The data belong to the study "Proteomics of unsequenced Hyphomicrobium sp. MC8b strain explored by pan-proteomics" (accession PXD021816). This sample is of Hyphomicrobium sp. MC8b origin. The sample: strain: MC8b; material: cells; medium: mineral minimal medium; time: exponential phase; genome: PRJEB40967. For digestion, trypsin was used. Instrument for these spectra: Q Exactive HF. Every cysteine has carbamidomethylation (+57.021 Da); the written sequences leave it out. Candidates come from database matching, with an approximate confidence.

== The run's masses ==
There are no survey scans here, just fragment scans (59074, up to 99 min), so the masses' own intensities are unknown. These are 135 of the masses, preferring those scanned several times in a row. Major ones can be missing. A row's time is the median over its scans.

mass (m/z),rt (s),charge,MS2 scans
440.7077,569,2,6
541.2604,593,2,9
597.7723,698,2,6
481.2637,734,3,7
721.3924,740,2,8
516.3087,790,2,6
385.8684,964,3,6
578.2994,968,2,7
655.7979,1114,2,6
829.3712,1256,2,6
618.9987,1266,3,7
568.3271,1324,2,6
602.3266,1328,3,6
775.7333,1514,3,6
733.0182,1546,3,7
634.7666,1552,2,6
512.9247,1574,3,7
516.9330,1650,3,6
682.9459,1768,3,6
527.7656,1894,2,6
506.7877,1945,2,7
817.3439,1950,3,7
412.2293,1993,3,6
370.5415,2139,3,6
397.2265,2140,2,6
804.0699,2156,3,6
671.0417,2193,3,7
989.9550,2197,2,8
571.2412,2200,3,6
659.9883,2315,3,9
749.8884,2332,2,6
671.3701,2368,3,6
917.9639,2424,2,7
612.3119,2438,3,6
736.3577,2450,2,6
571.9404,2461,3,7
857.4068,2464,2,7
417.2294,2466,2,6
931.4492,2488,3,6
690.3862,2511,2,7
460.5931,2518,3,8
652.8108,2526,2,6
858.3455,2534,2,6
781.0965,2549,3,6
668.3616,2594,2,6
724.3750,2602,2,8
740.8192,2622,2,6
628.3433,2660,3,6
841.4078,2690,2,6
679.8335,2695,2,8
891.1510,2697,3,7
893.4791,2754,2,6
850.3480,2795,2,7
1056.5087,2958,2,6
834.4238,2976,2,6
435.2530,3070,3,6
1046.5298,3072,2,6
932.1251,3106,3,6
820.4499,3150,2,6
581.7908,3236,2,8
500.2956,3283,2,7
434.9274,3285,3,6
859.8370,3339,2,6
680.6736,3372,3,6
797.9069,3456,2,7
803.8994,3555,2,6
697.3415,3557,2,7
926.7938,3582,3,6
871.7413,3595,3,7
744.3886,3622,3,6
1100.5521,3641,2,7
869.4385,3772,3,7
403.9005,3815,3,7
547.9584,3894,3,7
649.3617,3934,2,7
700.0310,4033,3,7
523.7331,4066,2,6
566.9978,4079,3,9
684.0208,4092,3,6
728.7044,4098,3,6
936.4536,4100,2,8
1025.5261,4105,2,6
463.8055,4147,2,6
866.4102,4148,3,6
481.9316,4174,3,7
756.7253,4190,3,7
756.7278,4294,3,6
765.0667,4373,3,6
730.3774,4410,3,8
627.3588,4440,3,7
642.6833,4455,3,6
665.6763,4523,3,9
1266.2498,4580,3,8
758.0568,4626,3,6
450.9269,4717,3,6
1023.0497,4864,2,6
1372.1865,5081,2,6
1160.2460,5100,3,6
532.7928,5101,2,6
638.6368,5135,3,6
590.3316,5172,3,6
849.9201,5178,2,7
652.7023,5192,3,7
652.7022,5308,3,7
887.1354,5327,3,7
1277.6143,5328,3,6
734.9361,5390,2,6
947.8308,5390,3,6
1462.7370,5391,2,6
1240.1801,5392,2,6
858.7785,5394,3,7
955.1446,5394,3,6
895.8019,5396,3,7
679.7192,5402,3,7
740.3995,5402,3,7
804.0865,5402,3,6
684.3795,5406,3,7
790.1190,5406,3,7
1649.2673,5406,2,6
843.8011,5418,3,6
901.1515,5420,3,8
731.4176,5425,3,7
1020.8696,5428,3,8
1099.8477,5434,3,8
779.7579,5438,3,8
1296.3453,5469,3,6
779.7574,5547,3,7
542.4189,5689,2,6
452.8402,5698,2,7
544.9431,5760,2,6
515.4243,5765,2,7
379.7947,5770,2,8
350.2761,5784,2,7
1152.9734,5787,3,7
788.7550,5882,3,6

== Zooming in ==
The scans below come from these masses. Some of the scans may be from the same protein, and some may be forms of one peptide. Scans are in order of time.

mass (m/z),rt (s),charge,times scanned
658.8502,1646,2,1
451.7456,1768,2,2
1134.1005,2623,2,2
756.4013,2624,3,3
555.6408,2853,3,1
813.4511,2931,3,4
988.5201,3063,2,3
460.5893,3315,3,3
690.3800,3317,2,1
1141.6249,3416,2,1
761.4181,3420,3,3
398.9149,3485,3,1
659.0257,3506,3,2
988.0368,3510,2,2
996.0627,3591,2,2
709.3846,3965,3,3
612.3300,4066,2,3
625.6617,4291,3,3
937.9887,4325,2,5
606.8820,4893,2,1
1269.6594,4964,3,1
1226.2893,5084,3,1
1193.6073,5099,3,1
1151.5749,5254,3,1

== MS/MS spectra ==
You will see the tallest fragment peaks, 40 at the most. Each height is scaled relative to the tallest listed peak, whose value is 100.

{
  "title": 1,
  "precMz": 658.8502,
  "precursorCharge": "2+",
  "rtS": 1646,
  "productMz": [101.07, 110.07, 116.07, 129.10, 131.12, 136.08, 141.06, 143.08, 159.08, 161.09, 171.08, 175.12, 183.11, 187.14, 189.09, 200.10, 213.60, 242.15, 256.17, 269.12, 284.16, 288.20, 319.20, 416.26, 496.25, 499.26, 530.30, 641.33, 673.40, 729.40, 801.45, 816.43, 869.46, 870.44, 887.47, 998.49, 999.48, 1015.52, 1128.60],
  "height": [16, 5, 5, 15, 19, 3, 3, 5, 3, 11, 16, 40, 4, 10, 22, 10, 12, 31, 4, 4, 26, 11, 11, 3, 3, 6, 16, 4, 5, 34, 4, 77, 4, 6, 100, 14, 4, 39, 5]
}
Best match: STLQASAQNQLR (prob. 99%)
Protein: UPF0335 protein SAMN04488557_0605 (SAMN04488557_0605, A0A1I7MWS7, Hyphomicrobium facile)
Annotated peaks: y8+ at 887.47, y7+ at 816.43, y1+ at 175.12, y9+ at 1015.52, y6+ at 729.40, internal LQ at 242.15, b3-H2O+ at 284.16, b2+ at 189.09, Q immonium at 101.07, b2-H2O+ at 171.08, y4+ at 530.30, y9-NH3+ at 998.49, a2+ at 161.09, y2+ at 288.20, internal QA at 200.10, y9-H2O++ at 499.26, y8-NH3+ at 870.44, y10+ at 1128.60, b7-H2O+ at 641.33, y8-H2O+ at 869.46, internal AS-H2O at 141.06, y3+ at 416.26, internal AS at 159.08

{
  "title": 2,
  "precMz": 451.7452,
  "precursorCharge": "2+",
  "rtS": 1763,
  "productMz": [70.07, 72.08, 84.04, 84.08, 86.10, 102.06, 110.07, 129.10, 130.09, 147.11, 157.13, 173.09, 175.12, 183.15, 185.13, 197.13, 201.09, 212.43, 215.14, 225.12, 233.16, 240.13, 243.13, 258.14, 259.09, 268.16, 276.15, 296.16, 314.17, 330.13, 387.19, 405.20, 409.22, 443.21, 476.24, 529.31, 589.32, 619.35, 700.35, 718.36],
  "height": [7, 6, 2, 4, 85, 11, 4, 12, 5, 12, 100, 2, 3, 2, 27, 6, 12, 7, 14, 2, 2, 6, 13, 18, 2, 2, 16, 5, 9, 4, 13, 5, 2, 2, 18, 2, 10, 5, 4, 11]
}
Best match: ALELAEEK (prob. 99%)
Protein: 30S ribosomal protein S1 (SAMN04488557_0384, A0A1I7MV01, Hyphomicrobium facile)
Annotated peaks: a2+ at 157.13, L/I immonium at 86.10, b2+ at 185.13, y2-H2O+ at 258.14, y4+ at 476.24, y2+ at 276.15, internal LE-CO at 215.14, y3-H2O+ at 387.19, internal LE at 243.13, internal AE at 201.09, y1+ at 147.11, y1-H2O+ at 129.10, E immonium at 102.06, y6+ at 718.36, y5+ at 589.32, b3+ at 314.17, y1-NH3+ at 130.09, b3-H2O+ at 296.16, y3+ at 405.20, internal AEE at 330.13, K-NH3 immonium at 84.08, y6-H2O+ at 700.35, internal EE at 259.09, internal LE-H2O at 225.12, E-H2O immonium at 84.04, internal AE-CO at 173.09, internal ELAE at 443.21

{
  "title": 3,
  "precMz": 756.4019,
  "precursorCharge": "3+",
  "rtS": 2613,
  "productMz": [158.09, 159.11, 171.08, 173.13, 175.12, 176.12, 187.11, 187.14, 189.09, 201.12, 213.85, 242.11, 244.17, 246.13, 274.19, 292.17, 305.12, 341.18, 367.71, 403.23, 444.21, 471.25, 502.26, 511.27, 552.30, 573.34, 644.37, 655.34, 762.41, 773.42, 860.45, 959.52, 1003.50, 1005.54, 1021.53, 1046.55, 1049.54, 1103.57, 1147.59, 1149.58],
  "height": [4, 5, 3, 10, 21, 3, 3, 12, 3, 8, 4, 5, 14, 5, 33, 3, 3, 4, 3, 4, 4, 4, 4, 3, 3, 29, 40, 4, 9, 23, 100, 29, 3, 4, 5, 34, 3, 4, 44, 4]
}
Best match: unidentified

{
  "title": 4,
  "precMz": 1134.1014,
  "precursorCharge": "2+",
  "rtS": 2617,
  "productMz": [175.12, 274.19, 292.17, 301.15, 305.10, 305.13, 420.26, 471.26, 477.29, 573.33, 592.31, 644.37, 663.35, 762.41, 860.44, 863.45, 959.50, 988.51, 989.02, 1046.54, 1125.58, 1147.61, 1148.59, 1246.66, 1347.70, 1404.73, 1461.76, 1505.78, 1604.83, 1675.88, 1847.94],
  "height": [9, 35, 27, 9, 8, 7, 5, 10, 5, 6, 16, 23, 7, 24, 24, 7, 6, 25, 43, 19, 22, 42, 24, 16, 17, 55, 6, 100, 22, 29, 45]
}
Best match: unassigned

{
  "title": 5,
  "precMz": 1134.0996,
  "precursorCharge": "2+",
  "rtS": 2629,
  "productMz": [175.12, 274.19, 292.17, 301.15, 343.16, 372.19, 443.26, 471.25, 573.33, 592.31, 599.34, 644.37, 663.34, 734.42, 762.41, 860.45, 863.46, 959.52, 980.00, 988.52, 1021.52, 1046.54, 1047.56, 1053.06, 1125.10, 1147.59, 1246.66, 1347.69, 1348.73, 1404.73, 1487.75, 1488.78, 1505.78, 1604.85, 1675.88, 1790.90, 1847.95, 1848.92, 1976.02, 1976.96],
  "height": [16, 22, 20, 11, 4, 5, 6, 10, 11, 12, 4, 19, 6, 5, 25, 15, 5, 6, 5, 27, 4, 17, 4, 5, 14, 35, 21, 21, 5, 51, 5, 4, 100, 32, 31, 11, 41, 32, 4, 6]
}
Best match: not identified

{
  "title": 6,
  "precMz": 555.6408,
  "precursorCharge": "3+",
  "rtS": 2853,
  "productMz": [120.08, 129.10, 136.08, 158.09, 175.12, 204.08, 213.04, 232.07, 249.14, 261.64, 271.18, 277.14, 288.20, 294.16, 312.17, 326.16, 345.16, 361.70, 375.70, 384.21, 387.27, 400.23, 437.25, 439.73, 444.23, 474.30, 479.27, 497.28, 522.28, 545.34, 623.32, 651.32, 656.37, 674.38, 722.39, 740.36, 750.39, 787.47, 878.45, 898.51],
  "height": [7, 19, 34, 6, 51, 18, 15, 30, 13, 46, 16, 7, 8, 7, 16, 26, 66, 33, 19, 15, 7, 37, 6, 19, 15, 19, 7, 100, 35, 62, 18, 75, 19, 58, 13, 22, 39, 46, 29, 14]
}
Best match: HRLDEVQLEASVLR (prob. 99%)
Protein: CBS domain-containing protein (SAMN04488557_3080, A0A1I7NRG0, Hyphomicrobium facile)
Annotated peaks: b5+ at 651.32, y5+ at 545.34, y6+ at 674.38, y1+ at 175.12, b4++ at 261.64, y7+ at 787.47, b6+ at 750.39, b4+ at 522.28, b7+ at 878.45, b5++ at 326.16, b6++ at 375.70, y6-H2O+ at 656.37, b7++ at 439.73, y4+ at 474.30, a5+ at 623.32, y2-NH3+ at 271.18, y8-NH3+ at 898.51, a6+ at 722.39, y2+ at 288.20, y3+ at 387.27, b2+ at 294.16, b2-NH3+ at 277.14, y1-NH3+ at 158.09

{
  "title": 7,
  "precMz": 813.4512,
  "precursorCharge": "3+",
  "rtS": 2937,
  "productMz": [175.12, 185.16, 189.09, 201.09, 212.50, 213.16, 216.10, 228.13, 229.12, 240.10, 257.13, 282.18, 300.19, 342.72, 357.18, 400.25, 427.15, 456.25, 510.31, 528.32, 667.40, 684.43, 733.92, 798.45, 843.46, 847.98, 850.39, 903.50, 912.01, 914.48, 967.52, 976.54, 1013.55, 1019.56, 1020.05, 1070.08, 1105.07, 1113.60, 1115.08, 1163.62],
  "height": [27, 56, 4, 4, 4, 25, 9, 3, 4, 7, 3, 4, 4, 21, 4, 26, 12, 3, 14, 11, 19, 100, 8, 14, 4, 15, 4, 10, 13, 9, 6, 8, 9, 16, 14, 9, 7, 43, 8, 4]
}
Best match: IVSTSQQVEVQVLEVDPQKRR (prob. 90%)
Protein: 30S ribosomal protein S1 (SAMN04488557_0384, A0A1I7MV01, Hyphomicrobium facile)
Annotated peaks: y5+ at 684.43, a2+ at 185.16, y19++ at 1113.60, y1+ at 175.12, b2+ at 213.16, y5++ at 342.72, y5-NH3+ at 667.40, y17++ at 1019.56, y14++ at 847.98, y13++ at 798.45, internal PQKR at 510.31, y15++ at 912.01, y15-NH3++ at 903.50, y18++ at 1070.08, internal SQ at 216.10, y12++ at 733.92, y19-NH3++ at 1105.07, y16-NH3++ at 967.52, internal QVE at 357.18, b3-H2O+ at 282.18, b3+ at 300.19, internal VE at 229.12, internal ST at 189.09, b8+ at 843.46, internal QVEV at 456.25, internal QQ at 257.13, internal QV at 228.13

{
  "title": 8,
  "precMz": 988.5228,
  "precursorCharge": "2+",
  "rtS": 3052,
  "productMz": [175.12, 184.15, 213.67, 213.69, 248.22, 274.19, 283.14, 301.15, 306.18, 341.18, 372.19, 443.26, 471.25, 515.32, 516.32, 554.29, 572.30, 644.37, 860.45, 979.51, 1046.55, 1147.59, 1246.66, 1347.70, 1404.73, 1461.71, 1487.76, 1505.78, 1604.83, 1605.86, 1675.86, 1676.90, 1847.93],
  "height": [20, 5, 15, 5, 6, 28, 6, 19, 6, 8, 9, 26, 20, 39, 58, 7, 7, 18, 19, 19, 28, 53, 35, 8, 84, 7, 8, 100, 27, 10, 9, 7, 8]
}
Best match: unknown

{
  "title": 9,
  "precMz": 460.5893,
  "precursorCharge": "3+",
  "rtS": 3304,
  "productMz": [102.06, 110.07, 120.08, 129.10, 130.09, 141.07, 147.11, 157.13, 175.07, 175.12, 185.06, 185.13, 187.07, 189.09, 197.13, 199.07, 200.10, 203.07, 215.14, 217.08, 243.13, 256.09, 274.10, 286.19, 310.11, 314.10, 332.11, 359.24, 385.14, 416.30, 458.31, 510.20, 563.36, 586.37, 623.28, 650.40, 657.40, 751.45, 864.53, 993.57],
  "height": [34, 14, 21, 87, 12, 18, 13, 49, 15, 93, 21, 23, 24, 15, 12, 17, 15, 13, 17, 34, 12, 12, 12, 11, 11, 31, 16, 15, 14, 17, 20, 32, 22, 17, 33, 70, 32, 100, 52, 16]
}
Best match: IADSELTSFIKR (prob. 99%)
Protein: 30S ribosomal protein S1 (SAMN04488557_0384, A0A1I7MV01, Hyphomicrobium facile)
Annotated peaks: y6+ at 751.45, y1+ at 175.12, y5+ at 650.40, y7+ at 864.53, a2+ at 157.13, E immonium at 102.06, internal SE at 217.08, internal DSE-H2O at 314.10, internal AD at 187.07, b2+ at 185.13, y4+ at 563.36, internal DS-H2O at 185.06, F immonium at 120.08, internal LT at 215.14, internal SE-H2O at 199.07, y3+ at 416.30, internal DSE at 332.11, y8+ at 993.57, internal DS-CO at 175.07, internal TS at 189.09, internal DS at 203.07, internal ADS at 274.10, internal EL at 243.13, internal ADS-H2O at 256.09, internal LT-H2O at 197.13, y2-NH3+ at 286.19

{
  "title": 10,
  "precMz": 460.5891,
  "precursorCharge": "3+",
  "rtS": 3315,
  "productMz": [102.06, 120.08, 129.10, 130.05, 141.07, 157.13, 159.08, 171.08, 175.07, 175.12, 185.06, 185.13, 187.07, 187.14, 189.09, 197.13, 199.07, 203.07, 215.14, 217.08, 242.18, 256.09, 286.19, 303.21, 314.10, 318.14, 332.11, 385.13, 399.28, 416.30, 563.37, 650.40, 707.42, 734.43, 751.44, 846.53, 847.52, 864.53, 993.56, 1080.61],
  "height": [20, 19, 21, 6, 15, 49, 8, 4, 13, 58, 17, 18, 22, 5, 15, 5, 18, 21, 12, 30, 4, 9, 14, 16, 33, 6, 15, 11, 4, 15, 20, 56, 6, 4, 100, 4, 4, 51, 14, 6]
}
The same precursor as scan 9 and at about the same time. Shared peaks include that scan's b2+, y1+, y3+, y4+, y5+, y6+ and y7+.
Best match: IADSELTSFIKR (prob. 99%)
Protein: 30S ribosomal protein S1 (SAMN04488557_0384, A0A1I7MV01, Hyphomicrobium facile)
Annotated peaks: y6+ at 751.44, y1+ at 175.12, y5+ at 650.40, y7+ at 864.53, a2+ at 157.13, internal DSE-H2O at 314.10, internal SE at 217.08, internal AD at 187.07, internal DS at 203.07, y4+ at 563.37, E immonium at 102.06, F immonium at 120.08, b2+ at 185.13, internal SE-H2O at 199.07, internal DS-H2O at 185.06, y2+ at 303.21, y3+ at 416.30, internal TS at 189.09, internal DSE at 332.11, y2-NH3+ at 286.19, internal DS-CO at 175.07, internal LT at 215.14, internal AD-CO at 159.08, y9+ at 1080.61, internal LT-H2O at 197.13, internal LT-CO at 187.14, internal TS-H2O at 171.08, y7-H2O+ at 846.53, internal IK at 242.18, y3-NH3+ at 399.28

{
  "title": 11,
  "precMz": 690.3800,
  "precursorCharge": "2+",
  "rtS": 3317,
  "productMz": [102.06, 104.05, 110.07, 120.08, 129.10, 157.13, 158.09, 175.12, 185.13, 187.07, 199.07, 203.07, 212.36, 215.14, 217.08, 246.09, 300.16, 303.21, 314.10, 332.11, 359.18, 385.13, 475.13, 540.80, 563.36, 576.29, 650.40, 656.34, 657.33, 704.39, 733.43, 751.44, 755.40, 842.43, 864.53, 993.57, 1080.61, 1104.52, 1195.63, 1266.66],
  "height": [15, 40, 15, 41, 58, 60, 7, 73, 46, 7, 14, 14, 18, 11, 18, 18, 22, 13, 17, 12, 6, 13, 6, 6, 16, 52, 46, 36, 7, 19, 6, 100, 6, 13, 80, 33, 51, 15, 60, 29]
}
Same neutral mass as scan 10, in a different charge state and at about the same time. Recurring here: that scan's b2+, y1+, y2+, y4+, y5+, y6+, y7+ and y9+.
Best match: IADSELTSFIKR (prob. 99%)
Protein: 30S ribosomal protein S1 (SAMN04488557_0384, A0A1I7MV01, Hyphomicrobium facile)
Annotated peaks: y6+ at 751.44, y7+ at 864.53, y1+ at 175.12, y10+ at 1195.63, a2+ at 157.13, y9+ at 1080.61, y5+ at 650.40, b2+ at 185.13, F immonium at 120.08, y8+ at 993.57, y11+ at 1266.66, b3+ at 300.16, internal SE at 217.08, internal DSE-H2O at 314.10, y4+ at 563.36, E immonium at 102.06, internal DS at 203.07, internal SE-H2O at 199.07, y2+ at 303.21, internal DSE at 332.11, internal LT at 215.14, internal AD at 187.07, y1-NH3+ at 158.09, y9++ at 540.80, y6-H2O+ at 733.43

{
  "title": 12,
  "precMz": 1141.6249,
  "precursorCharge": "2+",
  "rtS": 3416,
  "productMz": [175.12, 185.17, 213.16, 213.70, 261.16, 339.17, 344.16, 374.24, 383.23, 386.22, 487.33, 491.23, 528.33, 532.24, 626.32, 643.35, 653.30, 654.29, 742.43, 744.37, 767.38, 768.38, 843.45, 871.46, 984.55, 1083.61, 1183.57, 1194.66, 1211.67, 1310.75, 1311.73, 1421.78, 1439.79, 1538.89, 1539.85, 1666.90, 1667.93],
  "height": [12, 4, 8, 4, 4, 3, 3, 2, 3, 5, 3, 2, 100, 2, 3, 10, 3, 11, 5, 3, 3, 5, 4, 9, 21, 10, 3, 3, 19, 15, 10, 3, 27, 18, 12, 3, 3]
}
Compared with scan 7, this peptide measures about 156.10 Da lighter. Shared peaks include scan 7's b2+, b8+ and y1+. Shifted by that mass: that scan's y5+ to 528.33 (y4+ here).
Best match: IVSTSQQVEVQVLEVDPQKR (prob. 99%)
Protein: 30S ribosomal protein S1 (SAMN04488557_0384, A0A1I7MV01, Hyphomicrobium facile)
Annotated peaks: y4+ at 528.33, y12+ at 1439.79, y8+ at 984.55, y10+ at 1211.67, y11+ at 1310.75, y1+ at 175.12, y5+ at 643.35, y9+ at 1083.61, y7+ at 871.46, b2+ at 213.16, y6+ at 742.43, b8+ at 843.45, a2+ at 185.17, y12-H2O+ at 1421.78, internal SQQ at 344.16, y10-NH3+ at 1194.66, y14+ at 1666.90, b4-H2O+ at 383.23, y5-NH3+ at 626.32

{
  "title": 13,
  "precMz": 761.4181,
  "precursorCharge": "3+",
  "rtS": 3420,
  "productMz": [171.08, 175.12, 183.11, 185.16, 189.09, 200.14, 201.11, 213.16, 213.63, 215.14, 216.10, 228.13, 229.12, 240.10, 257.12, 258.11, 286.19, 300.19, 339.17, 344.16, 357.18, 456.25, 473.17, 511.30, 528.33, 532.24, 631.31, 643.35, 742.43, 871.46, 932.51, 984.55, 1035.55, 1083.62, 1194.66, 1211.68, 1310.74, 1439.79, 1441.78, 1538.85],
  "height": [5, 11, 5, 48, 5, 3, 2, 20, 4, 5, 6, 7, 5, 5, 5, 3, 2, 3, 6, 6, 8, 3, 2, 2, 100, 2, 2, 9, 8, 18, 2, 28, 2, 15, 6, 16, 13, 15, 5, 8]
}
The same neutral mass as scan 12, in a different charge state and at about the same time. The peaks in common include that scan's y5+, y6+, y7+, y8+, y9+, y10+, y11+ and y12+.
Best match: IVSTSQQVEVQVLEVDPQKR (prob. 99%)
Protein: 30S ribosomal protein S1 (SAMN04488557_0384, A0A1I7MV01, Hyphomicrobium facile)
Annotated peaks: y4+ at 528.33, a2+ at 185.16, y8+ at 984.55, b2+ at 213.16, y7+ at 871.46, y10+ at 1211.68, y9+ at 1083.62, y12+ at 1439.79, y11+ at 1310.74, y1+ at 175.12, y5+ at 643.35, y6+ at 742.43, internal QVE at 357.18, y13+ at 1538.85, internal QV at 228.13, internal SQ at 216.10, internal SQQ at 344.16, internal QVE-H2O at 339.17, internal VE at 229.12, internal ST-H2O at 171.08, internal ST at 189.09, internal QQ at 257.12, b3+ at 300.19, internal QV-CO at 200.14, internal QVEV at 456.25, y4-NH3+ at 511.30, y18++ at 1035.55, y16-H2O++ at 932.51, y2-NH3+ at 286.19

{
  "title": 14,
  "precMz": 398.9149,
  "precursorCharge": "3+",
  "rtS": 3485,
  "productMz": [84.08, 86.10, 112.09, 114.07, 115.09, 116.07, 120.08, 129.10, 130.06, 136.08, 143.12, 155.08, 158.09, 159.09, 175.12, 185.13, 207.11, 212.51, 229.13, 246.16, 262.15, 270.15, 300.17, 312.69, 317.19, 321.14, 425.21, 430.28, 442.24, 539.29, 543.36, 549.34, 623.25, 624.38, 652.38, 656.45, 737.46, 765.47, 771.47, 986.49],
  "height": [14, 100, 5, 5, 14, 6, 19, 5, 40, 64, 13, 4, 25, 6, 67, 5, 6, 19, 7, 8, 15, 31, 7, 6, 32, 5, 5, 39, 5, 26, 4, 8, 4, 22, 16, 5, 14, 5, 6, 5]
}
Best match: PGIRDLIIAAR (prob. 99%)
Protein: CBS domain-containing protein (SAMN04488557_3080, A0A1I7NRG0, Hyphomicrobium facile)
Annotated peaks: L/I immonium at 86.10, y1+ at 175.12, y4+ at 430.28, y3+ at 317.19, b5++ at 270.15, b5+ at 539.29, y1-NH3+ at 158.09, a6+ at 624.38, b6+ at 652.38, a7+ at 737.46, y10++ at 549.34, y2+ at 246.16, y3-NH3+ at 300.17, y2-NH3+ at 229.13, y7+ at 771.47, internal IA at 185.13, internal GIRD at 442.24, R-NH3 immonium at 112.09, b7+ at 765.47, y6+ at 656.45, b2+ at 155.08, y5+ at 543.36

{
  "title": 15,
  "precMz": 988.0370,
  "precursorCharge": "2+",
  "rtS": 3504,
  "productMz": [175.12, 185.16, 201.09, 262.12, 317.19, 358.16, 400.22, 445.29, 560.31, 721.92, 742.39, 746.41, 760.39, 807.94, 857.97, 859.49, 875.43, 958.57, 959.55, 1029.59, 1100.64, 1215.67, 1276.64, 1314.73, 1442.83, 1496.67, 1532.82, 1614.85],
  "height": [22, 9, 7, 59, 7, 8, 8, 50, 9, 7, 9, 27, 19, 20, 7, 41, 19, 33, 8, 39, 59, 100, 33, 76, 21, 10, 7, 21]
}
Best match: FNVGDKVDAAVISVDKAAR (prob. 99%)
Protein: 30S ribosomal protein S1 (SAMN04488557_0384, A0A1I7MV01, Hyphomicrobium facile)
Annotated peaks: y12+ at 1215.67, y13+ at 1314.73, b2+ at 262.12, y11+ at 1100.64, y4+ at 445.29, y8+ at 859.49, y10+ at 1029.59, y9+ at 958.57, y7+ at 746.41, y1+ at 175.12, y16+ at 1614.85, y14+ at 1442.83, y16++ at 807.94, b7+ at 760.39, b8+ at 875.43, b7-H2O+ at 742.39, y5+ at 560.31, internal VGDK at 400.22, y3+ at 317.19, y14++ at 721.92

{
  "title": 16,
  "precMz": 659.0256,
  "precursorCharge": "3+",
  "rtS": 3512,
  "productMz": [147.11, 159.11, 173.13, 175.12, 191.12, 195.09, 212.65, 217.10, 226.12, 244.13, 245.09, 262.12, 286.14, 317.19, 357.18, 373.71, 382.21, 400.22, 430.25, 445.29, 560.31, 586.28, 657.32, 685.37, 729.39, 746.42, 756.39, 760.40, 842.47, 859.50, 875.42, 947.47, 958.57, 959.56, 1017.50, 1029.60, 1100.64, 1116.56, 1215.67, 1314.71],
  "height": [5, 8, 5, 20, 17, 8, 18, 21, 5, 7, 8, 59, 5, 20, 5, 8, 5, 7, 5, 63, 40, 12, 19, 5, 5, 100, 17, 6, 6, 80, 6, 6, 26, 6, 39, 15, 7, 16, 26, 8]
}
The same neutral mass as scan 15, in a different charge state and at about the same time. The peaks in common include that scan's y4+, y5+, y7+, y8+, y9+, y10+, y11+ and y12+.
Best match: FNVGDKVDAAVISVDKAAR (prob. 99%)
Protein: 30S ribosomal protein S1 (SAMN04488557_0384, A0A1I7MV01, Hyphomicrobium facile)
Annotated peaks: y7+ at 746.42, y8+ at 859.50, y4+ at 445.29, b2+ at 262.12, y5+ at 560.31, b10+ at 1017.50, y9+ at 958.57, y12+ at 1215.67, y1+ at 175.12, y3+ at 317.19, b11+ at 1116.56, y10+ at 1029.60, b2-NH3+ at 245.09, y7++ at 373.71, y11+ at 1100.64, internal DK at 244.13, internal VGDK at 400.22, b7+ at 760.40, b8+ at 875.42, y8-NH3+ at 842.47, y8++ at 430.25, y7-NH3+ at 729.39, internal VDAA at 357.18, internal VDA at 286.14

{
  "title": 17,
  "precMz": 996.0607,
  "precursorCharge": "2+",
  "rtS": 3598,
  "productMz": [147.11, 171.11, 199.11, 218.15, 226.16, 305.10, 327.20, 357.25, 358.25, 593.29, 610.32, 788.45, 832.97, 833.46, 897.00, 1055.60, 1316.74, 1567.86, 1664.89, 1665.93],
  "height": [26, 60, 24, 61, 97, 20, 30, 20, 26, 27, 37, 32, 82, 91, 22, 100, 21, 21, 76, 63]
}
Best match: not identified

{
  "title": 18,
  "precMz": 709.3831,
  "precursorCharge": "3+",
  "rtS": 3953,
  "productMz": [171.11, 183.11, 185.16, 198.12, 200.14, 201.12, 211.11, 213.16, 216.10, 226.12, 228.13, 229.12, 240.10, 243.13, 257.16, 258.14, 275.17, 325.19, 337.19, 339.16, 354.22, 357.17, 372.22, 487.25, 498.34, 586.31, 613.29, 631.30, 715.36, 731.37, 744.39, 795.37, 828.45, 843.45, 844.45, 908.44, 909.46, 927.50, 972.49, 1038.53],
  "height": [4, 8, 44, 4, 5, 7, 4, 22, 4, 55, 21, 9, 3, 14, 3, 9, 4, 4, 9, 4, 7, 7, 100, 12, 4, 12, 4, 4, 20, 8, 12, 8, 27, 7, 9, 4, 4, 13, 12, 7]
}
Compared with scan 13, the neutral mass is about 156.11 Da lighter. Shared peaks include scan 13's b2+. Shifted by that mass: that scan's y4+ to 372.22 (y3+ here), y5+ to 487.25 (y4+ here), y6+ to 586.31 (y5+ here), y7+ to 715.36 (y6+ here), y8+ to 828.45 (y7+ here).
Best match: IVSTSQQVEVQVLEVDPQK (prob. 99%)
Protein: 30S ribosomal protein S1 (SAMN04488557_0384, A0A1I7MV01, Hyphomicrobium facile)
Annotated peaks: y3+ at 372.22, internal PQ at 226.12, a2+ at 185.16, y7+ at 828.45, b2+ at 213.16, internal QV at 228.13, y6+ at 715.36, internal LE at 243.13, y8+ at 927.50, y5+ at 586.31, y4+ at 487.25, b7+ at 744.39, b9+ at 972.49, y2-NH3+ at 258.14, internal VE at 229.12, internal VE-CO at 201.12, y3-H2O+ at 354.22, y9-NH3+ at 1038.53, b8+ at 843.45, internal QVE at 357.17, internal QV-CO at 200.14, internal QVE-H2O at 339.16, internal VE-H2O at 211.11, y2+ at 275.17, internal SQ at 216.10, internal PQ-CO at 198.12, y2-H2O+ at 257.16

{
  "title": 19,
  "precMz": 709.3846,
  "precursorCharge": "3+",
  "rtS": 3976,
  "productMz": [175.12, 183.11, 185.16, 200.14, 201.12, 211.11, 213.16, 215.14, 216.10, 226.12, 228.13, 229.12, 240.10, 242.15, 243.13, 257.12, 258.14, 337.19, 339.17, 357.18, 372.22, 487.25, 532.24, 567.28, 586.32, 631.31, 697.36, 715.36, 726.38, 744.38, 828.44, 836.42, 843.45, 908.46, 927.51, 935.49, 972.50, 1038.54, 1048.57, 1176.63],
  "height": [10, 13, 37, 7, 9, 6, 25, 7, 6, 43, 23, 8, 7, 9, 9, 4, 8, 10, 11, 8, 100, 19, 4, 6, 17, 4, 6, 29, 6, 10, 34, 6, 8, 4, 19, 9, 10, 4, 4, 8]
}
The same precursor as scan 18 and at about the same time. Recurring here: scan 18's b8+, b9+, y3+, y4+, y5+, y6+, y7+ and y8+.
Best match: IVSTSQQVEVQVLEVDPQK (prob. 99%)
Protein: 30S ribosomal protein S1 (SAMN04488557_0384, A0A1I7MV01, Hyphomicrobium facile)
Annotated peaks: y3+ at 372.22, internal PQ at 226.12, a2+ at 185.16, y7+ at 828.44, y6+ at 715.36, b2+ at 213.16, internal QV at 228.13, y8+ at 927.51, y4+ at 487.25, y5+ at 586.32, internal QVE-H2O at 339.17, b9+ at 972.50, b7+ at 744.38, internal VE-CO at 201.12, internal LE at 243.13, b8+ at 843.45, internal QVE at 357.18, y2-NH3+ at 258.14, internal VE at 229.12, internal LE-CO at 215.14, internal QV-CO at 200.14, internal SQ at 216.10, b7-H2O+ at 726.38, internal VE-H2O at 211.11, y9-NH3+ at 1038.54, internal QQ at 257.12

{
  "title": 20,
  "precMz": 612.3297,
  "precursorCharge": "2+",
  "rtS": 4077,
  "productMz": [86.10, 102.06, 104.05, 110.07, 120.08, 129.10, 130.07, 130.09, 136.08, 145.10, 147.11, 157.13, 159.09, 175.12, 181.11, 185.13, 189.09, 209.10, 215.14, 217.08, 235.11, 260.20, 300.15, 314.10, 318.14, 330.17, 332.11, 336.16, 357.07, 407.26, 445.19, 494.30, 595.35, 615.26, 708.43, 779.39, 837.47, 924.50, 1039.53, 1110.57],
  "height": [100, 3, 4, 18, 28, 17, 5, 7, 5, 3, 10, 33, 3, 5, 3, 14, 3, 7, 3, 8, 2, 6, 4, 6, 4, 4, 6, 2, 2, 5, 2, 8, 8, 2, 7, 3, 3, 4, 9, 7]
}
Relative to scan 11, this peptide measures about 156.10 Da lighter. The peaks in common include scan 11's b2+ and b3+. Shifted by that mass: that scan's y2+ to 147.11 (y1+ here), y4+ to 407.26 (y3+ here), y5+ to 494.30 (y4+ here), y6+ to 595.35 (y5+ here), y7+ to 708.43 (y6+ here).
Best match: IADSELTSFIK (prob. 99%)
Protein: 30S ribosomal protein S1 (SAMN04488557_0384, A0A1I7MV01, Hyphomicrobium facile)
Annotated peaks: L/I immonium at 86.10, a2+ at 157.13, F immonium at 120.08, y1-H2O+ at 129.10, b2+ at 185.13, y1+ at 147.11, y9+ at 1039.53, internal SE at 217.08, y4+ at 494.30, y5+ at 595.35, y10+ at 1110.57, y6+ at 708.43, y1-NH3+ at 130.09, y2+ at 260.20, internal DSE-H2O at 314.10, internal DSE at 332.11, y3+ at 407.26, internal TSF-H2O at 318.14, y8+ at 924.50, b3+ at 300.15, internal SEL at 330.17, internal LT at 215.14, E immonium at 102.06, y7+ at 837.47, internal TS at 189.09, internal DSEL at 445.19, internal SF at 235.11, internal TSF at 336.16

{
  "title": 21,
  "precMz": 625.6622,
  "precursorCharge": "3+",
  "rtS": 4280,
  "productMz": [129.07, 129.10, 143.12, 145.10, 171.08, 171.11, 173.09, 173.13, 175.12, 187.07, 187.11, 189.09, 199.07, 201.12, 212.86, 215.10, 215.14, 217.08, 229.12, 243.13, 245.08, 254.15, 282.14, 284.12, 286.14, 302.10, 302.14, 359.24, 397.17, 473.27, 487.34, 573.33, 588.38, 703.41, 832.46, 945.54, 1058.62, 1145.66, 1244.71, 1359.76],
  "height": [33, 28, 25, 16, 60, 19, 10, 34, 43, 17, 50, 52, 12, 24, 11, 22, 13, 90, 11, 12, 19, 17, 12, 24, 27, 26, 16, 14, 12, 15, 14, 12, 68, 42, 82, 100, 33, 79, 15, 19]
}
Best match: TDEGIDISLLEDSKLAR (prob. 90%)
Annotated peaks: b2+ at 217.08, a2+ at 189.09, y1+ at 175.12, internal GID at 286.14, internal DEG at 302.10, y12+ at 1359.76, y11+ at 1244.71, y4+ at 487.34, y3+ at 359.24, b2-H2O+ at 199.07

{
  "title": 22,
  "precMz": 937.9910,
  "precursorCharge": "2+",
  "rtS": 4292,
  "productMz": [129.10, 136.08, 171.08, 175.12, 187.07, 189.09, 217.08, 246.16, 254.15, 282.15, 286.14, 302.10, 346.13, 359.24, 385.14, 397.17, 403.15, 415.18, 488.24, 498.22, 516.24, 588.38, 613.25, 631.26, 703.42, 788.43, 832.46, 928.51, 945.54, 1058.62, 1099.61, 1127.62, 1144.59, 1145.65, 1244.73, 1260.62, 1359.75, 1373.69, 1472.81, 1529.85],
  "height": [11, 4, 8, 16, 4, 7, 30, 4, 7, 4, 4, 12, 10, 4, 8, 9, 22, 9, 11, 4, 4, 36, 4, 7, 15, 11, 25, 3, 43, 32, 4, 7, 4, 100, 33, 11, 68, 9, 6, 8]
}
Same neutral mass as scan 21, in a different charge state and at about the same time. Shared peaks include scan 21's b2+, y1+, y3+, y11+ and y12+.
Best match: TDEGIDISLLEDSKLAR (prob. 98%)
Annotated peaks: y12+ at 1359.75, y11+ at 1244.73, b2+ at 217.08, b4+ at 403.15, y1+ at 175.12, internal DEG at 302.10, a5+ at 488.24, b3+ at 346.13, internal DEGI at 415.18, y14+ at 1529.85, b4-H2O+ at 385.14, a2+ at 189.09, b6+ at 631.26, y3+ at 359.24, internal GID at 286.14, b5-H2O+ at 498.22, b6-H2O+ at 613.25, b5+ at 516.24, y2+ at 246.16

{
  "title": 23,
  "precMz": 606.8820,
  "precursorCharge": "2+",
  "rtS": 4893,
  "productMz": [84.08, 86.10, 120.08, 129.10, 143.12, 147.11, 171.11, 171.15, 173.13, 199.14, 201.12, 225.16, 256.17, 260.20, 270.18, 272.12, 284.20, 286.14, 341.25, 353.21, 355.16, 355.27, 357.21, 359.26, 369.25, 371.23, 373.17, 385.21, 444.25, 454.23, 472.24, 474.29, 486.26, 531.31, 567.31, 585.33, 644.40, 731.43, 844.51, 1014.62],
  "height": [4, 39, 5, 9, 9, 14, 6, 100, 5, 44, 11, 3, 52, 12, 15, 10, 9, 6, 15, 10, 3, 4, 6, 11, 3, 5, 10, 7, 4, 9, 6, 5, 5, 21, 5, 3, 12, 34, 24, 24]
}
Best match: VVGLISIGDVLK (prob. 99%)
Protein: CBS domain-containing protein (SAMN04488557_3080, A0A1I7NRG0, Hyphomicrobium facile)
Annotated peaks: a2+ at 171.15, b3+ at 256.17, b2+ at 199.14, L/I immonium at 86.10, y7+ at 731.43, y10+ at 1014.62, y8+ at 844.51, y5+ at 531.31, y3-H2O+ at 341.25, internal VGL at 270.18, y1+ at 147.11, y2+ at 260.20, y6+ at 644.40, y3+ at 359.26, internal IS at 201.12, internal GDV at 272.12, internal SIGD at 373.17, y1-H2O+ at 129.10, internal GL-CO at 143.12, internal GLI at 284.20, internal IGDV at 385.21, internal IGD at 286.14, internal GL at 171.11, y7-H2O++ at 357.21, internal GLIS at 371.23, internal IS-CO at 173.13, y4+ at 474.29, K-NH3 immonium at 84.08, b4+ at 369.25

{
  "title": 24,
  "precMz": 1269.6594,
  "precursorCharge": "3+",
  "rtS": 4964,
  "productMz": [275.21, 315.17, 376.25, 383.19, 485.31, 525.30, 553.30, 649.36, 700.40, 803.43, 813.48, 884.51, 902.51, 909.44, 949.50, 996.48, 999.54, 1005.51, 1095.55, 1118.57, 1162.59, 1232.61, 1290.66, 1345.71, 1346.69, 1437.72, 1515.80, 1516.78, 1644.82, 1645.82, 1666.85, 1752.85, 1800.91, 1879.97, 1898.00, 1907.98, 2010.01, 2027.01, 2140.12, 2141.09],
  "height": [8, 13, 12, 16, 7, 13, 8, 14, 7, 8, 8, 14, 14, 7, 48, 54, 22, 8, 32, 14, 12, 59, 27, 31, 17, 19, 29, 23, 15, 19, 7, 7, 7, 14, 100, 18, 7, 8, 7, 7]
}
Best match: VKGTVTNIADYGAFVELEPGVEGLIHVSEMSWTKK with an M+2 precursor (prob. 99%)
Protein: 30S ribosomal protein S1 (SAMN04488557_0384, A0A1I7MV01, Hyphomicrobium facile)
Annotated peaks: y17+ at 1898.00, y10+ at 1232.61, y8+ at 996.48, y17++ at 949.50, y9+ at 1095.55, y11+ at 1345.71, y13+ at 1515.80, b13+ at 1290.66, b10+ at 999.54, b14+ at 1437.72, y14+ isotope at 1645.82, b18+ at 1907.98, b26-H2O++ at 1346.69, internal EPGV at 383.19, y14+ at 1644.82, y17-H2O+ at 1879.97, y5+ at 649.36, b9+ at 884.51, internal VTN at 315.17, b11+ at 1162.59, y3+ at 376.25, y2+ at 275.21, internal PGVEGL at 553.30, b8+ at 813.48, y18+ at 2027.01, y18-NH3++ at 1005.51, b7+ at 700.40, y18-NH3+ at 2010.01, y16+ at 1800.91, y7+ at 909.44, y19+ at 2140.12, b5+ at 485.31

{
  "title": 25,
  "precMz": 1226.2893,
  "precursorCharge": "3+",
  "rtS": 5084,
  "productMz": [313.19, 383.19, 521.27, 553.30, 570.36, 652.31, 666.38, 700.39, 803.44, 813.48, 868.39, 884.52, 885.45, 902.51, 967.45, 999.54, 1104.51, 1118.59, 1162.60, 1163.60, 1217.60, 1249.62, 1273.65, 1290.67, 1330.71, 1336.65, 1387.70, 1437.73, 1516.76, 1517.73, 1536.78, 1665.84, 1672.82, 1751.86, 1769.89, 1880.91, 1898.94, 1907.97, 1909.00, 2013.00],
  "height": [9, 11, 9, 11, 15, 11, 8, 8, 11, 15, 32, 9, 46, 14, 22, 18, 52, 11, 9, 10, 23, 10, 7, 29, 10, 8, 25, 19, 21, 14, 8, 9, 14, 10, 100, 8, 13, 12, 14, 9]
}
Best match: VKGTVTNIADYGAFVELEPGVEGLIHVSEMSWTK (prob. 99%)
Protein: 30S ribosomal protein S1 (SAMN04488557_0384, A0A1I7MV01, Hyphomicrobium facile)
Annotated peaks: y16+ at 1769.89, y9+ at 1104.51, y16++ at 885.45, y7+ at 868.39, b13+ at 1290.67, y12+ at 1387.70, y10+ at 1217.60, y8+ at 967.45, y13+ at 1516.76, b14+ at 1437.73, b10+ at 999.54, b8+ at 813.48, y15+ at 1672.82, y17+ at 1898.94, b18+ at 1907.97, internal EPGV at 383.19, y5+ at 652.31, y16-H2O+ at 1751.86, y23-NH3++ at 1249.62, b11+ isotope at 1163.60, b11+ at 1162.60, b16+ at 1665.84, y4+ at 521.27, b9+ at 884.52, b15+ at 1536.78, y17-H2O+ at 1880.91, b7+ at 700.39, b13-NH3+ at 1273.65

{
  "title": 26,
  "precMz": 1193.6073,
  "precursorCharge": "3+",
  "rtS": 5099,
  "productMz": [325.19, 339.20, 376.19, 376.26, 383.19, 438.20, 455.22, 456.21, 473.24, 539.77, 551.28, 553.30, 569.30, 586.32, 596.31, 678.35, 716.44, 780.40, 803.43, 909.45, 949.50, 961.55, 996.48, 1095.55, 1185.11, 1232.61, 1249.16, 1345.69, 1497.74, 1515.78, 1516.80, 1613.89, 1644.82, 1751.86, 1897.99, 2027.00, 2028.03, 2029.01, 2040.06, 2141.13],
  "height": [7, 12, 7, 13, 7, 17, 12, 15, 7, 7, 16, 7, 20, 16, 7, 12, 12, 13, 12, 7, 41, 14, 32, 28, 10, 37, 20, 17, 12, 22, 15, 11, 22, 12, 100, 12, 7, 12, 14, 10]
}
Best match: GTVTNIADYGAFVELEPGVEGLIHVSEMSWTKK with an M+1 precursor (prob. 90%)
Protein: 30S ribosomal protein S1 (SAMN04488557_0384, A0A1I7MV01, Hyphomicrobium facile)
Annotated peaks: y17+ at 1897.99, y17++ at 949.50, y10+ at 1232.61, y8+ at 996.48, y9+ at 1095.55, y13+ at 1515.78, y14+ at 1644.82, y22-H2O++ at 1249.16, b6-NH3+ at 569.30, y11+ at 1345.69, b6+ at 586.32, b5-NH3+ at 456.21, y6+ at 780.40, y3+ at 376.26, y7++ at 455.22, y18+ at 2027.00, y32-H2O++ at 1751.86, y5++ at 325.19, y7+ at 909.45, y9-NH3++ at 539.77, b5+ at 473.24, internal PGVEGL at 553.30

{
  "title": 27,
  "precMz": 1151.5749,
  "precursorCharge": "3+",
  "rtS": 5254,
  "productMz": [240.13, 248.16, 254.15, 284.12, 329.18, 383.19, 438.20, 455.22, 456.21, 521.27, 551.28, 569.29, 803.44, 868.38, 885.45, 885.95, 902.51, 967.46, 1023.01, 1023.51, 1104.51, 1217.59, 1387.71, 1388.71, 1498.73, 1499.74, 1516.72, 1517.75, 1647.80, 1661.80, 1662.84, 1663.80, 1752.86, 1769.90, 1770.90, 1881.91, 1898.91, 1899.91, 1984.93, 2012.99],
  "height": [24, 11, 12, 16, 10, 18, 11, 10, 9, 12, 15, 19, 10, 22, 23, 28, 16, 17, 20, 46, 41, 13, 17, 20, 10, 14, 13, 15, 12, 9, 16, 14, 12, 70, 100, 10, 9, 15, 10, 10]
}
Best match: GTVTNIADYGAFVELEPGVEGLIHVSEMSWTK with an M+3 precursor (prob. 90%)
Protein: 30S ribosomal protein S1 (SAMN04488557_0384, A0A1I7MV01, Hyphomicrobium facile)
Annotated peaks: y16+ isotope at 1770.90, y16+ at 1769.90, y9+ at 1104.51, y16++ isotope at 885.95, b3-H2O+ at 240.13, y16++ at 885.45, y7+ at 868.38, y12+ isotope at 1388.71, b6-NH3+ at 569.29, internal EPGV at 383.19, y12+ at 1387.71, y8+ at 967.46, internal EPG at 284.12, y17+ isotope at 1899.91, y13-NH3+ at 1499.74, b16-NH3+ at 1663.80, y13+ at 1516.72, y10+ at 1217.59, y4+ at 521.27, internal PGV at 254.15, y16-NH3+ at 1752.86, y2+ at 248.16, y13-H2O+ at 1498.73, internal TNI at 329.18, y17-NH3+ at 1881.91, b5-H2O+ at 455.22, y17+ at 1898.91, b5-NH3+ at 456.21

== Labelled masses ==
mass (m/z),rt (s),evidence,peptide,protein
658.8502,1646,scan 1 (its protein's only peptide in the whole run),STLQASAQNQLR,UPF0335 protein SAMN04488557_0605 (A0A1I7MWS7) (rests on one peptide)
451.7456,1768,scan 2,ALELAEEK,30S ribosomal protein S1 (A0A1I7MV01)
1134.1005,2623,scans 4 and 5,no label,-
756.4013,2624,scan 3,no label,-
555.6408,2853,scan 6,HRLDEVQLEASVLR,CBS domain-containing protein (A0A1I7NRG0)
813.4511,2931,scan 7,IVSTSQQVEVQVLEVDPQKRR,30S ribosomal protein S1 (A0A1I7MV01)
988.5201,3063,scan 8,no label,-
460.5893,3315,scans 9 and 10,IADSELTSFIKR,30S ribosomal protein S1 (A0A1I7MV01)
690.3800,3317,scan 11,IADSELTSFIKR,30S ribosomal protein S1 (A0A1I7MV01)
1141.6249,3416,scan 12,IVSTSQQVEVQVLEVDPQKR,30S ribosomal protein S1 (A0A1I7MV01)
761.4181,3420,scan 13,IVSTSQQVEVQVLEVDPQKR,30S ribosomal protein S1 (A0A1I7MV01)
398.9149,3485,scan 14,PGIRDLIIAAR,CBS domain-containing protein (A0A1I7NRG0)
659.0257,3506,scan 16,FNVGDKVDAAVISVDKAAR,30S ribosomal protein S1 (A0A1I7MV01)
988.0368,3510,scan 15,FNVGDKVDAAVISVDKAAR,30S ribosomal protein S1 (A0A1I7MV01)
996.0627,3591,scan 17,no label,-
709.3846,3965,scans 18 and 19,IVSTSQQVEVQVLEVDPQK,30S ribosomal protein S1 (A0A1I7MV01)
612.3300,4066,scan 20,IADSELTSFIK,30S ribosomal protein S1 (A0A1I7MV01)
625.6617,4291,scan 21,TDEGIDISLLEDSKLAR,-
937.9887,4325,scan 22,TDEGIDISLLEDSKLAR,-
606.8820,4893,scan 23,VVGLISIGDVLK,CBS domain-containing protein (A0A1I7NRG0)
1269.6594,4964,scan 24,VKGTVTNIADYGAFVELEPGVEGLIHVSEMSWTKK with an M+2 precursor,30S ribosomal protein S1 (A0A1I7MV01)
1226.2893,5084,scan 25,VKGTVTNIADYGAFVELEPGVEGLIHVSEMSWTK,30S ribosomal protein S1 (A0A1I7MV01)
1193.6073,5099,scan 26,GTVTNIADYGAFVELEPGVEGLIHVSEMSWTKK with an M+1 precursor,30S ribosomal protein S1 (A0A1I7MV01)
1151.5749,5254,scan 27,GTVTNIADYGAFVELEPGVEGLIHVSEMSWTK with an M+3 precursor,30S ribosomal protein S1 (A0A1I7MV01)

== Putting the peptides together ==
- Scans 2, 7, 9, 10, 11, 12, 13, 15, 16, 18, 19, 20, 24, 25, 26 and 27: 11 peptides of 30S ribosomal protein S1 (SAMN04488557_0384, A0A1I7MV01, Hyphomicrobium facile). These scans cover residues 292-326, 333-353, 481-492, 507-525 and 533-540 of its 573 residues.
- Scans 6, 14 and 23: 3 peptides of CBS domain-containing protein (SAMN04488557_3080, A0A1I7NRG0, Hyphomicrobium facile). These scans cover residues 101-111 and 378-403 of its 410 residues.